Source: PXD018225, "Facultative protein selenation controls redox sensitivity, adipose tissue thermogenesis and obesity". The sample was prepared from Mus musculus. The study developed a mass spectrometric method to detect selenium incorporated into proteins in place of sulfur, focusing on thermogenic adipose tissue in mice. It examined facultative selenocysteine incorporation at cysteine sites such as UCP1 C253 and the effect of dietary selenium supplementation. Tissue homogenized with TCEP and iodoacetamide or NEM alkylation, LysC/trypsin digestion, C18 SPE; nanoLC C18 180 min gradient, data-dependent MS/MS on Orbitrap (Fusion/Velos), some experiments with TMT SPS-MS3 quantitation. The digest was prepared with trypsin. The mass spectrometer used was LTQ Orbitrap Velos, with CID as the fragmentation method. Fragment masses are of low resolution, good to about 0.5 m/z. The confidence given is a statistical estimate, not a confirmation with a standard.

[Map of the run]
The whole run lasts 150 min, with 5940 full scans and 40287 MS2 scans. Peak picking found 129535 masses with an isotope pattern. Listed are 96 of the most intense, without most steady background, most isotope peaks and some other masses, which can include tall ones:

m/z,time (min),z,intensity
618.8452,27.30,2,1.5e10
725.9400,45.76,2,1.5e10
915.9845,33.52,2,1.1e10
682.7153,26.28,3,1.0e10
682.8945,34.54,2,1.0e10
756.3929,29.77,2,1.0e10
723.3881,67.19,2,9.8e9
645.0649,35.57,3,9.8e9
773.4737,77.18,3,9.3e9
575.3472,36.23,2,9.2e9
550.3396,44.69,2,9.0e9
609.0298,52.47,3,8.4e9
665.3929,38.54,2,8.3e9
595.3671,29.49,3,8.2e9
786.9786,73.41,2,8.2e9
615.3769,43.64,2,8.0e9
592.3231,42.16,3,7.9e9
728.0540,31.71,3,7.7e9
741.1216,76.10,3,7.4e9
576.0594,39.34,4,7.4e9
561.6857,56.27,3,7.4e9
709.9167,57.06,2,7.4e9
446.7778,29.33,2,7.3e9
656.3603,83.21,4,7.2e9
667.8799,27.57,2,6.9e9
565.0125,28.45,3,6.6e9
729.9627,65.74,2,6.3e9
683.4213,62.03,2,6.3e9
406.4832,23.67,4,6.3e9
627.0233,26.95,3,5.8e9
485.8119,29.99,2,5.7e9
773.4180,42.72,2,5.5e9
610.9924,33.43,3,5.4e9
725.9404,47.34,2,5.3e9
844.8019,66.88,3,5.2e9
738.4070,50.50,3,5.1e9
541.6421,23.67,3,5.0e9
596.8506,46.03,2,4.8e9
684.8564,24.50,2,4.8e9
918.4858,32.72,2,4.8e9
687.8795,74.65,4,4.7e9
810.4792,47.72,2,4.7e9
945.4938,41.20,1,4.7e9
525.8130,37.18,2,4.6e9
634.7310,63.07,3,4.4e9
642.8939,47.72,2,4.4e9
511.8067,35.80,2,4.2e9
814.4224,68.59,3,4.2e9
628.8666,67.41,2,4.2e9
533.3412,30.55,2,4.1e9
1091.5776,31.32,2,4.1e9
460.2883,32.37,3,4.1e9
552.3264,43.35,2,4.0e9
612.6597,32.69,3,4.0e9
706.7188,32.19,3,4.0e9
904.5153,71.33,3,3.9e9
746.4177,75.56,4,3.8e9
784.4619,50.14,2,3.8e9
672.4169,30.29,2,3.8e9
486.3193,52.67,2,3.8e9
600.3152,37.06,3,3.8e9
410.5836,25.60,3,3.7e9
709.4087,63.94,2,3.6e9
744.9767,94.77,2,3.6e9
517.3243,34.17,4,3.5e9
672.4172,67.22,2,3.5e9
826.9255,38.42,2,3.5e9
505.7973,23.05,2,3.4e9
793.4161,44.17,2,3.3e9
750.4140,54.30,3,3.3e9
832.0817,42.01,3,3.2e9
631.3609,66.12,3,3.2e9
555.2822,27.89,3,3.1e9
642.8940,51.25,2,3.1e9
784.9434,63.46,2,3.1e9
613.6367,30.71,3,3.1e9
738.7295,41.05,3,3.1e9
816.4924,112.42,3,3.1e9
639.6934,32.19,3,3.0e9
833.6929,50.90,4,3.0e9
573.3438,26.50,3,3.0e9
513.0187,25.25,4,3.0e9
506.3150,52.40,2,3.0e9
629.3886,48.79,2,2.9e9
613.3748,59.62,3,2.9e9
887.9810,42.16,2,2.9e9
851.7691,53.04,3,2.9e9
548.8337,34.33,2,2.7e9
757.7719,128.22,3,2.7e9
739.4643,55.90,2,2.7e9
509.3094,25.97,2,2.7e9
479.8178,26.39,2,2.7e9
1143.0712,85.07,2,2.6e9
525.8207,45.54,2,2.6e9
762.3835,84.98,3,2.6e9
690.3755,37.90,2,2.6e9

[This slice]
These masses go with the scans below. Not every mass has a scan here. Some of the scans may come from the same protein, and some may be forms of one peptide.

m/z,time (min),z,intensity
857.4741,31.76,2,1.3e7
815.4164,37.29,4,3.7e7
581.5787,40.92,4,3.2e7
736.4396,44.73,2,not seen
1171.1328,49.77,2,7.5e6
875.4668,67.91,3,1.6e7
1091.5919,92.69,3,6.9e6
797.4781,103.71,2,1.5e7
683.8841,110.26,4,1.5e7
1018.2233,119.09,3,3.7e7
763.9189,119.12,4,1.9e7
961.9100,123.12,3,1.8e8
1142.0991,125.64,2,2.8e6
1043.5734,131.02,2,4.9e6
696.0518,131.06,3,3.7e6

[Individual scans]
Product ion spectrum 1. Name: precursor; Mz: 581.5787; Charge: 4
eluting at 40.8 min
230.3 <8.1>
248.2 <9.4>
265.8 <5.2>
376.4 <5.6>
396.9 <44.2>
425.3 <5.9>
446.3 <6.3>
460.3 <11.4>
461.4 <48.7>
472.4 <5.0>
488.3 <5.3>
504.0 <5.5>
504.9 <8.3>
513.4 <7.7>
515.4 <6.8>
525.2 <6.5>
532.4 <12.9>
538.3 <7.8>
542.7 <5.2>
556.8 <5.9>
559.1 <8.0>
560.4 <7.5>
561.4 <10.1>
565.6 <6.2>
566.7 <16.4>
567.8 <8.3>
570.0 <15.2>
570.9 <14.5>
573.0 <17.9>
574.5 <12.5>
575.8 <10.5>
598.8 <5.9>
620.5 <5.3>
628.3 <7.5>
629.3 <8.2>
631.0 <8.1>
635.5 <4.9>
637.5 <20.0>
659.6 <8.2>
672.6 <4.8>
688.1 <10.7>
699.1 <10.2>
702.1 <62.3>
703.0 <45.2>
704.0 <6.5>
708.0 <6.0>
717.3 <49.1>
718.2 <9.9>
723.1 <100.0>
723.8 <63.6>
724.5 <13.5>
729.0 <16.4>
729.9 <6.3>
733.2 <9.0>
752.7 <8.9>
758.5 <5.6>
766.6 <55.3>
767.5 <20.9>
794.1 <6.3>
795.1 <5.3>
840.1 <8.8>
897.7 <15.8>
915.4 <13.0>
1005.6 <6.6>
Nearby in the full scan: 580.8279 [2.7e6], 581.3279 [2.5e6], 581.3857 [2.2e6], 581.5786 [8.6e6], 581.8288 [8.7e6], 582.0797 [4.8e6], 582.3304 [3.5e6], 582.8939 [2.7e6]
Rank 1: [TMT6plex]-GSRPYESGPLEEFLK[TMT6plex]R
Certainty: very high
Lower-ranked matches: none
Fragment matches: 396.9 -> y4++, 461.4 -> y5++, 631.0 -> y8++, 659.6 -> y9++, 897.7 -> y13++, 265.8 -> b3++, 460.3 -> b6++, 504.0 -> b7++, 637.5 -> b10++, 702.1 -> b11++, 766.6 -> b12++, 717.3 -> b15+++, 515.4 -> y2-NH3+, 513.4 -> b3-NH3+, 532.4 -> y2+ or b8++, 840.1 -> b13++ or y12-H2O++

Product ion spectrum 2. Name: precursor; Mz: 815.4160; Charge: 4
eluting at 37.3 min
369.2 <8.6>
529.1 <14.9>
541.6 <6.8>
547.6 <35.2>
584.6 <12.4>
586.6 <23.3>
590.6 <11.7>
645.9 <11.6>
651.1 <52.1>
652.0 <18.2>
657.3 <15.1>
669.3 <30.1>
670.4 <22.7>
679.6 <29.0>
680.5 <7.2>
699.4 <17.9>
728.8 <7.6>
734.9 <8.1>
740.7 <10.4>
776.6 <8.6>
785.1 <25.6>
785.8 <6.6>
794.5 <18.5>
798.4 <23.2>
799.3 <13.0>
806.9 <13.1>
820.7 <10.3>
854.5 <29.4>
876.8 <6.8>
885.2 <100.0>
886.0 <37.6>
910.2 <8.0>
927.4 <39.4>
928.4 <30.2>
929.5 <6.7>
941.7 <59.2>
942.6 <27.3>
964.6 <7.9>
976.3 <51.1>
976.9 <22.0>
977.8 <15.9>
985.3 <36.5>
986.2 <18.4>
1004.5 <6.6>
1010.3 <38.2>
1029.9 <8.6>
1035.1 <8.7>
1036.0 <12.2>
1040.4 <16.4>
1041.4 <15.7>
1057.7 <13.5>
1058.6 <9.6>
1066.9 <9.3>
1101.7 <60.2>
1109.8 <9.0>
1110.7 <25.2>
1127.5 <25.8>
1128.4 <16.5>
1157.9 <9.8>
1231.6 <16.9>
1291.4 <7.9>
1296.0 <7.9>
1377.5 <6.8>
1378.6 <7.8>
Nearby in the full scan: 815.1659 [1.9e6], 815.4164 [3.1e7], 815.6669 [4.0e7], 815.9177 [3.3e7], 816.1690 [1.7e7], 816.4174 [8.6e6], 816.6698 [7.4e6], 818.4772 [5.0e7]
Rank 1: [TMT6plex]-VIAADK[TMT6plex]DEGPNAELSYSIEEGNEHGR
Certainty: very high
Lower-ranked matches: none
Fragment matches: 369.2 -> y3+, 669.3 -> y6+, 798.4 -> y7+, 927.4 -> y8+, 1040.4 -> y9+, 1127.5 -> y10+, 645.9 -> y11++, 1377.5 -> y12+, 584.6 -> b4+, 699.4 -> b5+, 529.1 -> b6++, 586.6 -> b7++, 651.1 -> b8++, 679.6 -> b9++, 785.1 -> b11++, 820.7 -> b12++, 885.2 -> b13++, 941.7 -> b14++, 985.3 -> b15++, 1066.9 -> b16++, 1296.0 -> b20++, 976.3 -> b15-H2O++, 1057.7 -> b16-H2O++, 799.3 -> y7+ M+1, 1128.4 -> y10+ M+1

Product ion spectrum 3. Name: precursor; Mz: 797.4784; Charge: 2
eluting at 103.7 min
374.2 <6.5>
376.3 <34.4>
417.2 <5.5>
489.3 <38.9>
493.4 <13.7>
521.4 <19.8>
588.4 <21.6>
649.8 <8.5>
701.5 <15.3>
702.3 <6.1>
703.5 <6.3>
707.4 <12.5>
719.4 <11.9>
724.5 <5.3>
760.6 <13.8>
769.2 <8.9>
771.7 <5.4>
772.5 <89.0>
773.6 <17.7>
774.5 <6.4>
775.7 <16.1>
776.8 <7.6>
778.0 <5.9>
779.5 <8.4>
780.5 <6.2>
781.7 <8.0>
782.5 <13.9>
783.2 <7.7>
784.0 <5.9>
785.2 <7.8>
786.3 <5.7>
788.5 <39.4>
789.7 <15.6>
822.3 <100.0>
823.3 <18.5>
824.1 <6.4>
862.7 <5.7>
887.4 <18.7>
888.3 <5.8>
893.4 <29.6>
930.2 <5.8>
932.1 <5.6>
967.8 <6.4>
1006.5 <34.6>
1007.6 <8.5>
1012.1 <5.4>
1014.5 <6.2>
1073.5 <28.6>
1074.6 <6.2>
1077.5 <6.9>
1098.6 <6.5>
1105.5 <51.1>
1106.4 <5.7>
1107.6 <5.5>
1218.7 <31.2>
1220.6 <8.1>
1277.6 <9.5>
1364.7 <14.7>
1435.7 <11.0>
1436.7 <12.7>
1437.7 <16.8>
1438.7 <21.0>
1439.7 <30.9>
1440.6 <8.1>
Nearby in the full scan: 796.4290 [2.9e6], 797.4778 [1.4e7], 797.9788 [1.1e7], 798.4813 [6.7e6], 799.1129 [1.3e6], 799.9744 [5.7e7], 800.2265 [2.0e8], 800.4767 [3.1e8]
Rank 1: [TMT6plex]-SGFWDALVLK[TMT6plex]
Certainty: very high
Lower-ranked matches: none
Fragment matches: 376.3 -> y1+, 489.3 -> y2+, 588.4 -> y3+, 701.5 -> y4+, 772.5 -> y5+, 887.4 -> y6+, 1073.5 -> y7+, 1220.6 -> y8+, 1277.6 -> y9+, 374.2 -> b2+, 521.4 -> b3+, 707.4 -> b4+, 822.3 -> b5+, 893.4 -> b6+, 1006.5 -> b7+, 1105.5 -> b8+, 1218.7 -> b9+, 493.4 -> a3+, 1077.5 -> a8+, 788.5 -> precursor-H2O++, 702.3 -> y4+ M+1, 773.6 -> y5+ M+1, 823.3 -> b5+ M+1, 888.3 -> y6+ M+1, 1007.6 -> b7+ M+1, 1074.6 -> y7+ M+1, 1106.4 -> b8+ M+1

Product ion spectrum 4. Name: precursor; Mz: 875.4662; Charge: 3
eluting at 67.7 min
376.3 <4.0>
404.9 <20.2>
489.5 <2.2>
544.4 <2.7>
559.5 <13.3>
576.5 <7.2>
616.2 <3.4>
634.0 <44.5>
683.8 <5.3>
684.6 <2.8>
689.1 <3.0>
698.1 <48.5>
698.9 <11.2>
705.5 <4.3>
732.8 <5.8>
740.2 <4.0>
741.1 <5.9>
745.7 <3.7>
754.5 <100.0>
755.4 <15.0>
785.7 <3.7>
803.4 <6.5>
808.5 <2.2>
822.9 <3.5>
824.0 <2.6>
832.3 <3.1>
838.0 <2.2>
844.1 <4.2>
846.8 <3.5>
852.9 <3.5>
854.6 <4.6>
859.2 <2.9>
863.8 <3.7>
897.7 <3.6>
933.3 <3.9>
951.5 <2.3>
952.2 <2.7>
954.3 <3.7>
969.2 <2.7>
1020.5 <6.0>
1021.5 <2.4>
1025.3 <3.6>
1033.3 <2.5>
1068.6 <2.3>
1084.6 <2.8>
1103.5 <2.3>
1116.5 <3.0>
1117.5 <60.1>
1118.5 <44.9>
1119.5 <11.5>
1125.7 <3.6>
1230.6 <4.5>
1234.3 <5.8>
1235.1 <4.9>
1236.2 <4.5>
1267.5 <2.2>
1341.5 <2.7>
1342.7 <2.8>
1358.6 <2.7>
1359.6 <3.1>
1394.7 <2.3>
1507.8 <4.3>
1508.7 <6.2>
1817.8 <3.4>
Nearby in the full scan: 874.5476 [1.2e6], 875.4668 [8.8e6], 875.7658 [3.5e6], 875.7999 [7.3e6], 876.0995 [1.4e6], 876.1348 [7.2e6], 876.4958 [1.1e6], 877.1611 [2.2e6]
Rank 1: not identified

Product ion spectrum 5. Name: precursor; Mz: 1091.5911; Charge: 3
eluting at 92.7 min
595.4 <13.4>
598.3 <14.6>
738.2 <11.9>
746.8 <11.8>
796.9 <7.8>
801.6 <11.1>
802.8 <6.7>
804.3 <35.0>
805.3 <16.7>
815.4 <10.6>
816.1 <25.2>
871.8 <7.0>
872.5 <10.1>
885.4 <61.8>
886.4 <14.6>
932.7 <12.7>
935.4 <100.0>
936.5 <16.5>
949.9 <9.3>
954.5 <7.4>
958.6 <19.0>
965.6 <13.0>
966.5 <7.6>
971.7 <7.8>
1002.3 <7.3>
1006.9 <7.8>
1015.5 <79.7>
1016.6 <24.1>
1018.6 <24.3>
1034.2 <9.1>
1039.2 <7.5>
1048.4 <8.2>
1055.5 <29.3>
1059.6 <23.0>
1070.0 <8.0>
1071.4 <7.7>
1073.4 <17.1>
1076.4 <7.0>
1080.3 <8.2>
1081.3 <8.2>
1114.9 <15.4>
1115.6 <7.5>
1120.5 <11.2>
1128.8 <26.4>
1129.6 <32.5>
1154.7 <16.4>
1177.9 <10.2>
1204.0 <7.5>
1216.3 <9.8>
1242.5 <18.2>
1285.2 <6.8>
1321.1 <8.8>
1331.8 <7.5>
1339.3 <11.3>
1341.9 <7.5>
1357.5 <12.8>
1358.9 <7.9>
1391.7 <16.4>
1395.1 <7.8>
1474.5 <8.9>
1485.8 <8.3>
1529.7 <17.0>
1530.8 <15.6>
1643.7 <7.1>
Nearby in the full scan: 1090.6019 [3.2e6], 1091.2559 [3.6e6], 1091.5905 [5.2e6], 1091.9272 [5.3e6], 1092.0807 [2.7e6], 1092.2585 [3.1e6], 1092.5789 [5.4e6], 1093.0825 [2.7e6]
Rank 1: [TMT6plex]-HLDRVDSILLTHIGDDN[Deamidated]LPGINSMLQR
Certainty: very low
Lower-ranked matches: [TMT6plex]-HLDRVDSILLTHIGDDNLPGINSMLQR isolated at M+1 (very low); [TMT6plex]-HLDRVDSILLTHIGDDNLPGIN[Deamidated]SMLQR (very low)
Fragment matches, assuming the first: 1015.5 -> y9+, 1128.8 -> y10+, 1358.9 -> y12+, 1643.7 -> y15+, 1154.7 -> y21++, 595.4 -> b3+, 965.6 -> b6+, 815.4 -> b12++, 872.5 -> b13++, 1073.4 -> b17++, 1129.6 -> b18++, 1485.8 -> b25++, 932.7 -> y17-H2O++, 966.5 -> b6+ M+1, 1016.6 -> y9+ M+1

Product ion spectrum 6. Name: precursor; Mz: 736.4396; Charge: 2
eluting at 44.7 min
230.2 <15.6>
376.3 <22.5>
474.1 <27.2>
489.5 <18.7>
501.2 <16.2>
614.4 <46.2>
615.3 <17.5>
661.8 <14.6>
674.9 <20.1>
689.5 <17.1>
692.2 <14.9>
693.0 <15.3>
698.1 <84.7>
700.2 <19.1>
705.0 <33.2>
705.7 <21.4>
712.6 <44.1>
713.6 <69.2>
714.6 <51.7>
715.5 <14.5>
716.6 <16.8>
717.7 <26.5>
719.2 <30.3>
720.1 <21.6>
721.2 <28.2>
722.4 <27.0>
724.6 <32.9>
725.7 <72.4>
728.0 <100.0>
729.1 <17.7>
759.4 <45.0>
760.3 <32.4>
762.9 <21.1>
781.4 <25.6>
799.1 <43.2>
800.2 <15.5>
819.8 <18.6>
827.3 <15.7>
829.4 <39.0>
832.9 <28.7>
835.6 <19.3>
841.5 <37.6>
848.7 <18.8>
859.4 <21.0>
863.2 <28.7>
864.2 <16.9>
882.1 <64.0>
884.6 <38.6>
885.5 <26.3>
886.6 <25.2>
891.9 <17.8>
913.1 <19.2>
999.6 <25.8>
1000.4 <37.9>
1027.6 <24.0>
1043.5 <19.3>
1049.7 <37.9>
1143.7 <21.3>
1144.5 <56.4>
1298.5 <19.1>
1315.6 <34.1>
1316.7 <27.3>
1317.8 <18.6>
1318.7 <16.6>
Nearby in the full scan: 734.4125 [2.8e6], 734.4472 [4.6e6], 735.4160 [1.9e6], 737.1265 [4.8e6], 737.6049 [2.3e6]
Rank 1: [TMT6plex]-VTALVPSESAIR
Certainty: high
Lower-ranked matches: none
Fragment matches: 759.4 -> y7+, 1143.7 -> y11+, 501.2 -> b3+, 614.4 -> b4+, 713.6 -> b5+, 615.3 -> b4+ M+1

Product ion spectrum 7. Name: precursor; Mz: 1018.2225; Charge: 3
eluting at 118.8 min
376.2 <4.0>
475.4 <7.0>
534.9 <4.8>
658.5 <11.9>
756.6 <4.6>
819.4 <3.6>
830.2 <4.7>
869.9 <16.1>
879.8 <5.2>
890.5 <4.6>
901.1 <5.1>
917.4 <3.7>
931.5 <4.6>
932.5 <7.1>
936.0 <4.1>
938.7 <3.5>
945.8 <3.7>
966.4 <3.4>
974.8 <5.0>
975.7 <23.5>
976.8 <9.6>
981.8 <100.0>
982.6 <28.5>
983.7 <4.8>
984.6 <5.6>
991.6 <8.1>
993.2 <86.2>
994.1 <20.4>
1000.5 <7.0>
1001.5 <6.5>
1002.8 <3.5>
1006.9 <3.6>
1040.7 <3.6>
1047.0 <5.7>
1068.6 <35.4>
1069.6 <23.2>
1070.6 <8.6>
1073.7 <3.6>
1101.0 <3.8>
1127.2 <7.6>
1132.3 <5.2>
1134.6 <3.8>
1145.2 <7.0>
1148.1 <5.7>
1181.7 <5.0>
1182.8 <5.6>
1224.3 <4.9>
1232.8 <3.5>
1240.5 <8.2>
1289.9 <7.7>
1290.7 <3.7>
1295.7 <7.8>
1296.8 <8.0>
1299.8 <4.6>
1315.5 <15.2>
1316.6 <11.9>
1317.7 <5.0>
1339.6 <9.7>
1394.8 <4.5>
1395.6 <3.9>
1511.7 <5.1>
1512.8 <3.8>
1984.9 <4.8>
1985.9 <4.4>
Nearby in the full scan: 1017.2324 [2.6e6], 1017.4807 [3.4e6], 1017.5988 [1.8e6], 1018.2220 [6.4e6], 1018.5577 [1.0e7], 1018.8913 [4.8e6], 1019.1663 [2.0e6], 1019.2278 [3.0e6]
Rank 1: [TMT6plex]-VTVEDQNDNAPVFVNLPYYAVVK[TMT6plex]
Certainty: high
Lower-ranked matches: none
Fragment matches: 376.2 -> y1+, 475.4 -> y2+, 1068.6 -> y7+, 534.9 -> y7++, 1181.7 -> y8+, 1295.7 -> y9+, 1394.8 -> y10+, 869.9 -> y13++, 658.5 -> b4+, 1315.5 -> b10+, 1511.7 -> b12+, 756.6 -> b12++, 1984.9 -> b16+, 993.2 -> b16++, 1240.5 -> b20++, 1289.9 -> b21++, 1339.6 -> b22++, 1069.6 -> y7+ M+1, 1316.6 -> b10+ M+1, 1512.8 -> b12+ M+1, 1985.9 -> b16+ M+1

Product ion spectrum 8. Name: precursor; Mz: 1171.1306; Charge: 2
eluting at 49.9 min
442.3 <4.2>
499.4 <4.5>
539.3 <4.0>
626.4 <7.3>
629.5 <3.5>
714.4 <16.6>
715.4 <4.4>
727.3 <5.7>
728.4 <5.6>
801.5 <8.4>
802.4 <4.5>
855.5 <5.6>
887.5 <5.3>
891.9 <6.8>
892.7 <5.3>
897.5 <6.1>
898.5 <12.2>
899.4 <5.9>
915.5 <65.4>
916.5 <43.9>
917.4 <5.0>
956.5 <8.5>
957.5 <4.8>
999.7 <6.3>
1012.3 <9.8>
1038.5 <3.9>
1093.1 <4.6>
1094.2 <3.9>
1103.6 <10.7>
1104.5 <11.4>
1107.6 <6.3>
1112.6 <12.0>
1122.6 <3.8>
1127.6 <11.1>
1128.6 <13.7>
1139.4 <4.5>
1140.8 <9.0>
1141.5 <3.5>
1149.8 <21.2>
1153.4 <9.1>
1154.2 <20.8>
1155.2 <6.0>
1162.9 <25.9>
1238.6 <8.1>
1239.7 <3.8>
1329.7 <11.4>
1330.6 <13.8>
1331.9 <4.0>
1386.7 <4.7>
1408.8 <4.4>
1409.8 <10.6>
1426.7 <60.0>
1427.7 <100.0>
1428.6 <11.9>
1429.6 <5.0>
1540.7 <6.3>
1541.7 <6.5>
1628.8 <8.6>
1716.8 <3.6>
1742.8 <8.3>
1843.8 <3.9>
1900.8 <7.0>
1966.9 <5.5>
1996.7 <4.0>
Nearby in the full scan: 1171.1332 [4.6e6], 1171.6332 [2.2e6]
Rank 1: [TMT6plex]-VLGTNSNPPEFTQTSYK[TMT6plex]
Certainty: very high
Lower-ranked matches: none
Fragment matches: 539.3 -> y2+, 626.4 -> y3+, 727.3 -> y4+, 855.5 -> y5+, 956.5 -> y6+, 1103.6 -> y7+, 1329.7 -> y9+, 1426.7 -> y10+, 1540.7 -> y11+, 442.3 -> b2+, 499.4 -> b3+, 714.4 -> b5+, 801.5 -> b6+, 915.5 -> b7+, 1238.6 -> b10+, 1408.8 -> y10-H2O+, 1409.8 -> y10-NH3+, 897.5 -> b7-H2O+, 898.5 -> b7-NH3+, 887.5 -> a7+, 1162.9 -> precursor-NH3++, 715.4 -> b5+ M+1, 802.4 -> b6+ M+1, 899.4 -> b7-NH3+ M+1, 916.5 -> b7+ M+1, 957.5 -> y6+ M+1, 1239.7 -> b10+ M+1, 1541.7 -> y11+ M+1

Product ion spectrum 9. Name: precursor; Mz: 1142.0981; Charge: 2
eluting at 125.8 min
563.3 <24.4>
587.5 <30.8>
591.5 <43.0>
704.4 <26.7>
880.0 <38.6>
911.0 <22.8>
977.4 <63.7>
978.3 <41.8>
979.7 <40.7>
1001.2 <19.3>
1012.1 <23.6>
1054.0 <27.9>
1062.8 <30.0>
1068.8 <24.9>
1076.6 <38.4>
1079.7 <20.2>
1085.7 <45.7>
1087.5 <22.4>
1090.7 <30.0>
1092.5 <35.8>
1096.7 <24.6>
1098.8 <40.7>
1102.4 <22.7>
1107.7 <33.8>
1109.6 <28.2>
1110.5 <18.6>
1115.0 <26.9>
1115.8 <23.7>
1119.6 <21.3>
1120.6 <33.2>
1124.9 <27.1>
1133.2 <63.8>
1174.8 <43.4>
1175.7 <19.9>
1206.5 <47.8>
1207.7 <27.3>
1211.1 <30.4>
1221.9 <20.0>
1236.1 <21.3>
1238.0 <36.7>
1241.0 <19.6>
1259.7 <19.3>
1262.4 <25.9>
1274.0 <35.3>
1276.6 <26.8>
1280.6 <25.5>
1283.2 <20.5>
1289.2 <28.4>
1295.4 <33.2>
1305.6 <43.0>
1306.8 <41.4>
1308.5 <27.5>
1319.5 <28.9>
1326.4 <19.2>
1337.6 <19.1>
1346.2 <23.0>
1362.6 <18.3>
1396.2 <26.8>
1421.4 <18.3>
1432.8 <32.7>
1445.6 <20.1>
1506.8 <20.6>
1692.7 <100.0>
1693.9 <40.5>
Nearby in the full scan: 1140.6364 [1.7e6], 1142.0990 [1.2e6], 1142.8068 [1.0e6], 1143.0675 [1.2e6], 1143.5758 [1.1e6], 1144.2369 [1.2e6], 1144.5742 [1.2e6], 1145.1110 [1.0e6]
Rank 1: [TMT6plex]-DFVPLYQDFENFYK[TMT6plex]
Certainty: low
Lower-ranked matches: none
Fragment matches: 1076.6 -> y6+, 1319.5 -> y8+, 1692.7 -> y11+, 591.5 -> b3+, 1092.5 -> b7+, 1337.6 -> b9-NH3+, 563.3 -> a3+, 1133.2 -> precursor-H2O++, 1693.9 -> y11+ M+1

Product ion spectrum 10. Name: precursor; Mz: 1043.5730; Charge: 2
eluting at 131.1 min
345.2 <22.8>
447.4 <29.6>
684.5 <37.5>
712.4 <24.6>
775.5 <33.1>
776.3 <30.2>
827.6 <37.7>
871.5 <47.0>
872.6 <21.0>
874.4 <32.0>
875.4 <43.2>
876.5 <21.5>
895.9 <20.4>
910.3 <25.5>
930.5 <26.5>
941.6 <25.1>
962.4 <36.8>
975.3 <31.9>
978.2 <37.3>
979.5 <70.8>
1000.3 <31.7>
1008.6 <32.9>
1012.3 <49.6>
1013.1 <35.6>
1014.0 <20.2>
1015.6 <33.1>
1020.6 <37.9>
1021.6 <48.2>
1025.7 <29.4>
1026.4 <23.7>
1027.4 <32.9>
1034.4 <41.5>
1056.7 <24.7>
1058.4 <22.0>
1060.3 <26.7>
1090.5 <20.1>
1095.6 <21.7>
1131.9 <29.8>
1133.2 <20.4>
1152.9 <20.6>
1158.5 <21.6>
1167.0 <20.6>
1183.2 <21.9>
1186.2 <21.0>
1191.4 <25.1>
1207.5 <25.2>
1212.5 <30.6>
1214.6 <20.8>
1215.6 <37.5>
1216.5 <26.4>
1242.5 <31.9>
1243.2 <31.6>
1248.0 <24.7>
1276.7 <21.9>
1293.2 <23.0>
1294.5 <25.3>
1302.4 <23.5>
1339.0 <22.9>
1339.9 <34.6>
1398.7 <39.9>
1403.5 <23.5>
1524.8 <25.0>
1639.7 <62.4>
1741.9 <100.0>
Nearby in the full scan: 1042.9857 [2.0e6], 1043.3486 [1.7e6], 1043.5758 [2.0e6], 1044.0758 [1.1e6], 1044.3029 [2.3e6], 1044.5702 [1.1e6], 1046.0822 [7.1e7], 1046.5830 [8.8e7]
Rank 1: [TMT6plex]-N[Deamidated]TLEWC[Nethylmaleimide]LPVIDAK[TMT6plex]
Certainty: very high
Lower-ranked matches: none
Fragment matches: 447.4 -> y2+, 871.5 -> y6+, 1212.5 -> y8+, 1398.7 -> y9+, 1741.9 -> y12+, 345.2 -> b1+, 874.4 -> b5+, 1215.6 -> b7+, 1524.8 -> b10+, 1639.7 -> b11+, 1034.4 -> precursor-H2O++, 872.6 -> y6+ M+1, 1216.5 -> b7+ M+1

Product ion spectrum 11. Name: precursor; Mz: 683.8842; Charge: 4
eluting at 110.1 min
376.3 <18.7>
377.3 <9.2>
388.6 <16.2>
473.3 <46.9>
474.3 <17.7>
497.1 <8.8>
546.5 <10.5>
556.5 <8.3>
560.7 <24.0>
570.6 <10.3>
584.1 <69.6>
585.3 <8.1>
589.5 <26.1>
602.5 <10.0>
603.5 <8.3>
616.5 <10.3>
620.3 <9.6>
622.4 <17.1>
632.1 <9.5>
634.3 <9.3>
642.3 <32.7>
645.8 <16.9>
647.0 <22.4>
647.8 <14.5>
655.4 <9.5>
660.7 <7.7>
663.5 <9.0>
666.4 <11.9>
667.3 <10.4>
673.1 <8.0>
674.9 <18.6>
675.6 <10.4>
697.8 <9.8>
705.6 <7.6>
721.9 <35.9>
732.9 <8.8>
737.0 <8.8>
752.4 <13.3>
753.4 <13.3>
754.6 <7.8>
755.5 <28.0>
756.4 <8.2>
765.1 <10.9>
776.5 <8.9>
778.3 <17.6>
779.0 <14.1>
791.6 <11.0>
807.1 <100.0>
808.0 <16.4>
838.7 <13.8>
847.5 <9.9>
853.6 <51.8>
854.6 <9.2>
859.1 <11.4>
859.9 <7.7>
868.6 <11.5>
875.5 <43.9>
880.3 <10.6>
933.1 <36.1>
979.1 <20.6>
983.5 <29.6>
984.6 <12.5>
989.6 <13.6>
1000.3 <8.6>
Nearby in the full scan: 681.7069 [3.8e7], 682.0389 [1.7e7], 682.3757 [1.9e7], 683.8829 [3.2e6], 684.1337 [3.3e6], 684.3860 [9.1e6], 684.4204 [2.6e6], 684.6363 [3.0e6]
Rank 1: [TMT6plex]-AELVLLDHGLYQFLDEK[TMT6plex]DR
Certainty: very high
Lower-ranked matches: none
Fragment matches: 776.5 -> y4+, 721.9 -> y9++, 778.3 -> y10++, 807.1 -> y11++, 875.5 -> y12++, 584.1 -> y12+++, 933.1 -> y13++, 989.6 -> y14++, 642.3 -> b4+, 755.5 -> b5+, 868.6 -> b6+, 983.5 -> b7+, 589.5 -> b9++, 645.8 -> b10++, 791.6 -> b12++, 979.1 -> b15++, 853.6 -> b18+++, 756.4 -> b5+ M+1, 984.6 -> b7+ M+1

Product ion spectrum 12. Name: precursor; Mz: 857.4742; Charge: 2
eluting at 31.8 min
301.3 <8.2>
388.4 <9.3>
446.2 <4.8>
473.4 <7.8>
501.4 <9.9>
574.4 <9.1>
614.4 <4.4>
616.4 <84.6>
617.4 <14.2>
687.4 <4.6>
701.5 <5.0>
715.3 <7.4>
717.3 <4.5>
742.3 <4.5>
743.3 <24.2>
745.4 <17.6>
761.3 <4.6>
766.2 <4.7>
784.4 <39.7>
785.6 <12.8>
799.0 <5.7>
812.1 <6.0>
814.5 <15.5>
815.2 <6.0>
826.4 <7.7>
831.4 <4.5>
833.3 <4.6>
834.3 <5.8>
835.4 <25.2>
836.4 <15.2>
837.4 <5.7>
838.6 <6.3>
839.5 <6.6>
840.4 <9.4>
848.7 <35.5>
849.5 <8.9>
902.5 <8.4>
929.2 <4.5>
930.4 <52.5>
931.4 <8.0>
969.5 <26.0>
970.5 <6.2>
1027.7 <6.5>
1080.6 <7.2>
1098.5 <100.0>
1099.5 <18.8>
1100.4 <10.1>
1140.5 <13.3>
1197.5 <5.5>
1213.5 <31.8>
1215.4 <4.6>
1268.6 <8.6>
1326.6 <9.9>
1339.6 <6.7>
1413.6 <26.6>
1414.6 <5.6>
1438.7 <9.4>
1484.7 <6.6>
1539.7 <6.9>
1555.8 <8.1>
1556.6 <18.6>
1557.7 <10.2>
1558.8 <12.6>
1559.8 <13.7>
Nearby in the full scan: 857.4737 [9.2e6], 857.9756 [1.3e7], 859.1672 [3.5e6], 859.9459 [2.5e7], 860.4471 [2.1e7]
Rank 1: [TMT6plex]-ASIDENAPIGAAVTR
Certainty: very high
Lower-ranked matches: none
Fragment matches: 446.2 -> y4+, 574.4 -> y6+, 687.4 -> y7+, 784.4 -> y8+, 969.5 -> y10+, 1098.5 -> y11+, 1213.5 -> y12+, 1326.6 -> y13+, 1413.6 -> y14+, 301.3 -> b1+, 388.4 -> b2+, 501.4 -> b3+, 616.4 -> b4+, 745.4 -> b5+, 930.4 -> b7+, 1027.7 -> b8+, 1140.5 -> b9+, 1197.5 -> b10+, 1268.6 -> b11+, 1339.6 -> b12+, 1438.7 -> b13+, 1539.7 -> b14+, 838.6 -> y9-NH3+, 1080.6 -> y11-H2O+, 473.4 -> a3+, 717.3 -> a5+, 831.4 -> a6+, 848.7 -> precursor-H2O++, 617.4 -> b4+ M+1, 931.4 -> b7+ M+1, 970.5 -> y10+ M+1, 1099.5 -> y11+ M+1, 1414.6 -> y14+ M+1

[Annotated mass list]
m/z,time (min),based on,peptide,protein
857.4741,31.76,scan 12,[TMT6plex]-ASIDENAPIGAAVTR,Fat1
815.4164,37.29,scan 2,[TMT6plex]-VIAADK[TMT6plex]DEGPNAELSYSIEEGNEHGR,Fat1
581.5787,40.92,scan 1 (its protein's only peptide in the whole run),[TMT6plex]-GSRPYESGPLEEFLK[TMT6plex]R,Pla2g6 (rests on one peptide)
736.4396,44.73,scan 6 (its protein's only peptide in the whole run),[TMT6plex]-VTALVPSESAIR,Stab1 (rests on one peptide)
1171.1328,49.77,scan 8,[TMT6plex]-VLGTNSNPPEFTQTSYK[TMT6plex],Fat1
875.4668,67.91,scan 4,unknown,-
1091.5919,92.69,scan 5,[TMT6plex]-HLDRVDSILLTHIGDDN[Deamidated]LPGINSMLQR (uncertain),Map1b
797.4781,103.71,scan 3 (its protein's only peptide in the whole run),[TMT6plex]-SGFWDALVLK[TMT6plex],Tdrp (rests on one peptide)
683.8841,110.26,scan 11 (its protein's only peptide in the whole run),[TMT6plex]-AELVLLDHGLYQFLDEK[TMT6plex]DR,Adck5 (rests on one peptide)
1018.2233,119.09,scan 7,[TMT6plex]-VTVEDQNDNAPVFVNLPYYAVVK[TMT6plex],Fat1
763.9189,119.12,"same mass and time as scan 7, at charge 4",[TMT6plex]-VTVEDQNDNAPVFVNLPYYAVVK[TMT6plex],Fat1
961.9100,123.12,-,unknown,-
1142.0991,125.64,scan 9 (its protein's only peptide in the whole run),[TMT6plex]-DFVPLYQDFENFYK[TMT6plex] (only a guess),"Sptlc3, if the peptide is right (rests on one peptide)"
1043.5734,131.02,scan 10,[TMT6plex]-N[Deamidated]TLEWC[Nethylmaleimide]LPVIDAK[TMT6plex],Arcn1
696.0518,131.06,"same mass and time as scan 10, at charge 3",[TMT6plex]-N[Deamidated]TLEWC[Nethylmaleimide]LPVIDAK[TMT6plex],Arcn1

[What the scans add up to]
- Scans 2, 7, 8 and 12: 4 peptides of FAT atypical cadherin 1 (Fat1, A0A1L1SQU7). These scans cover residues 454-485, 1276-1301 and 2094-2116 of its 4645 residues.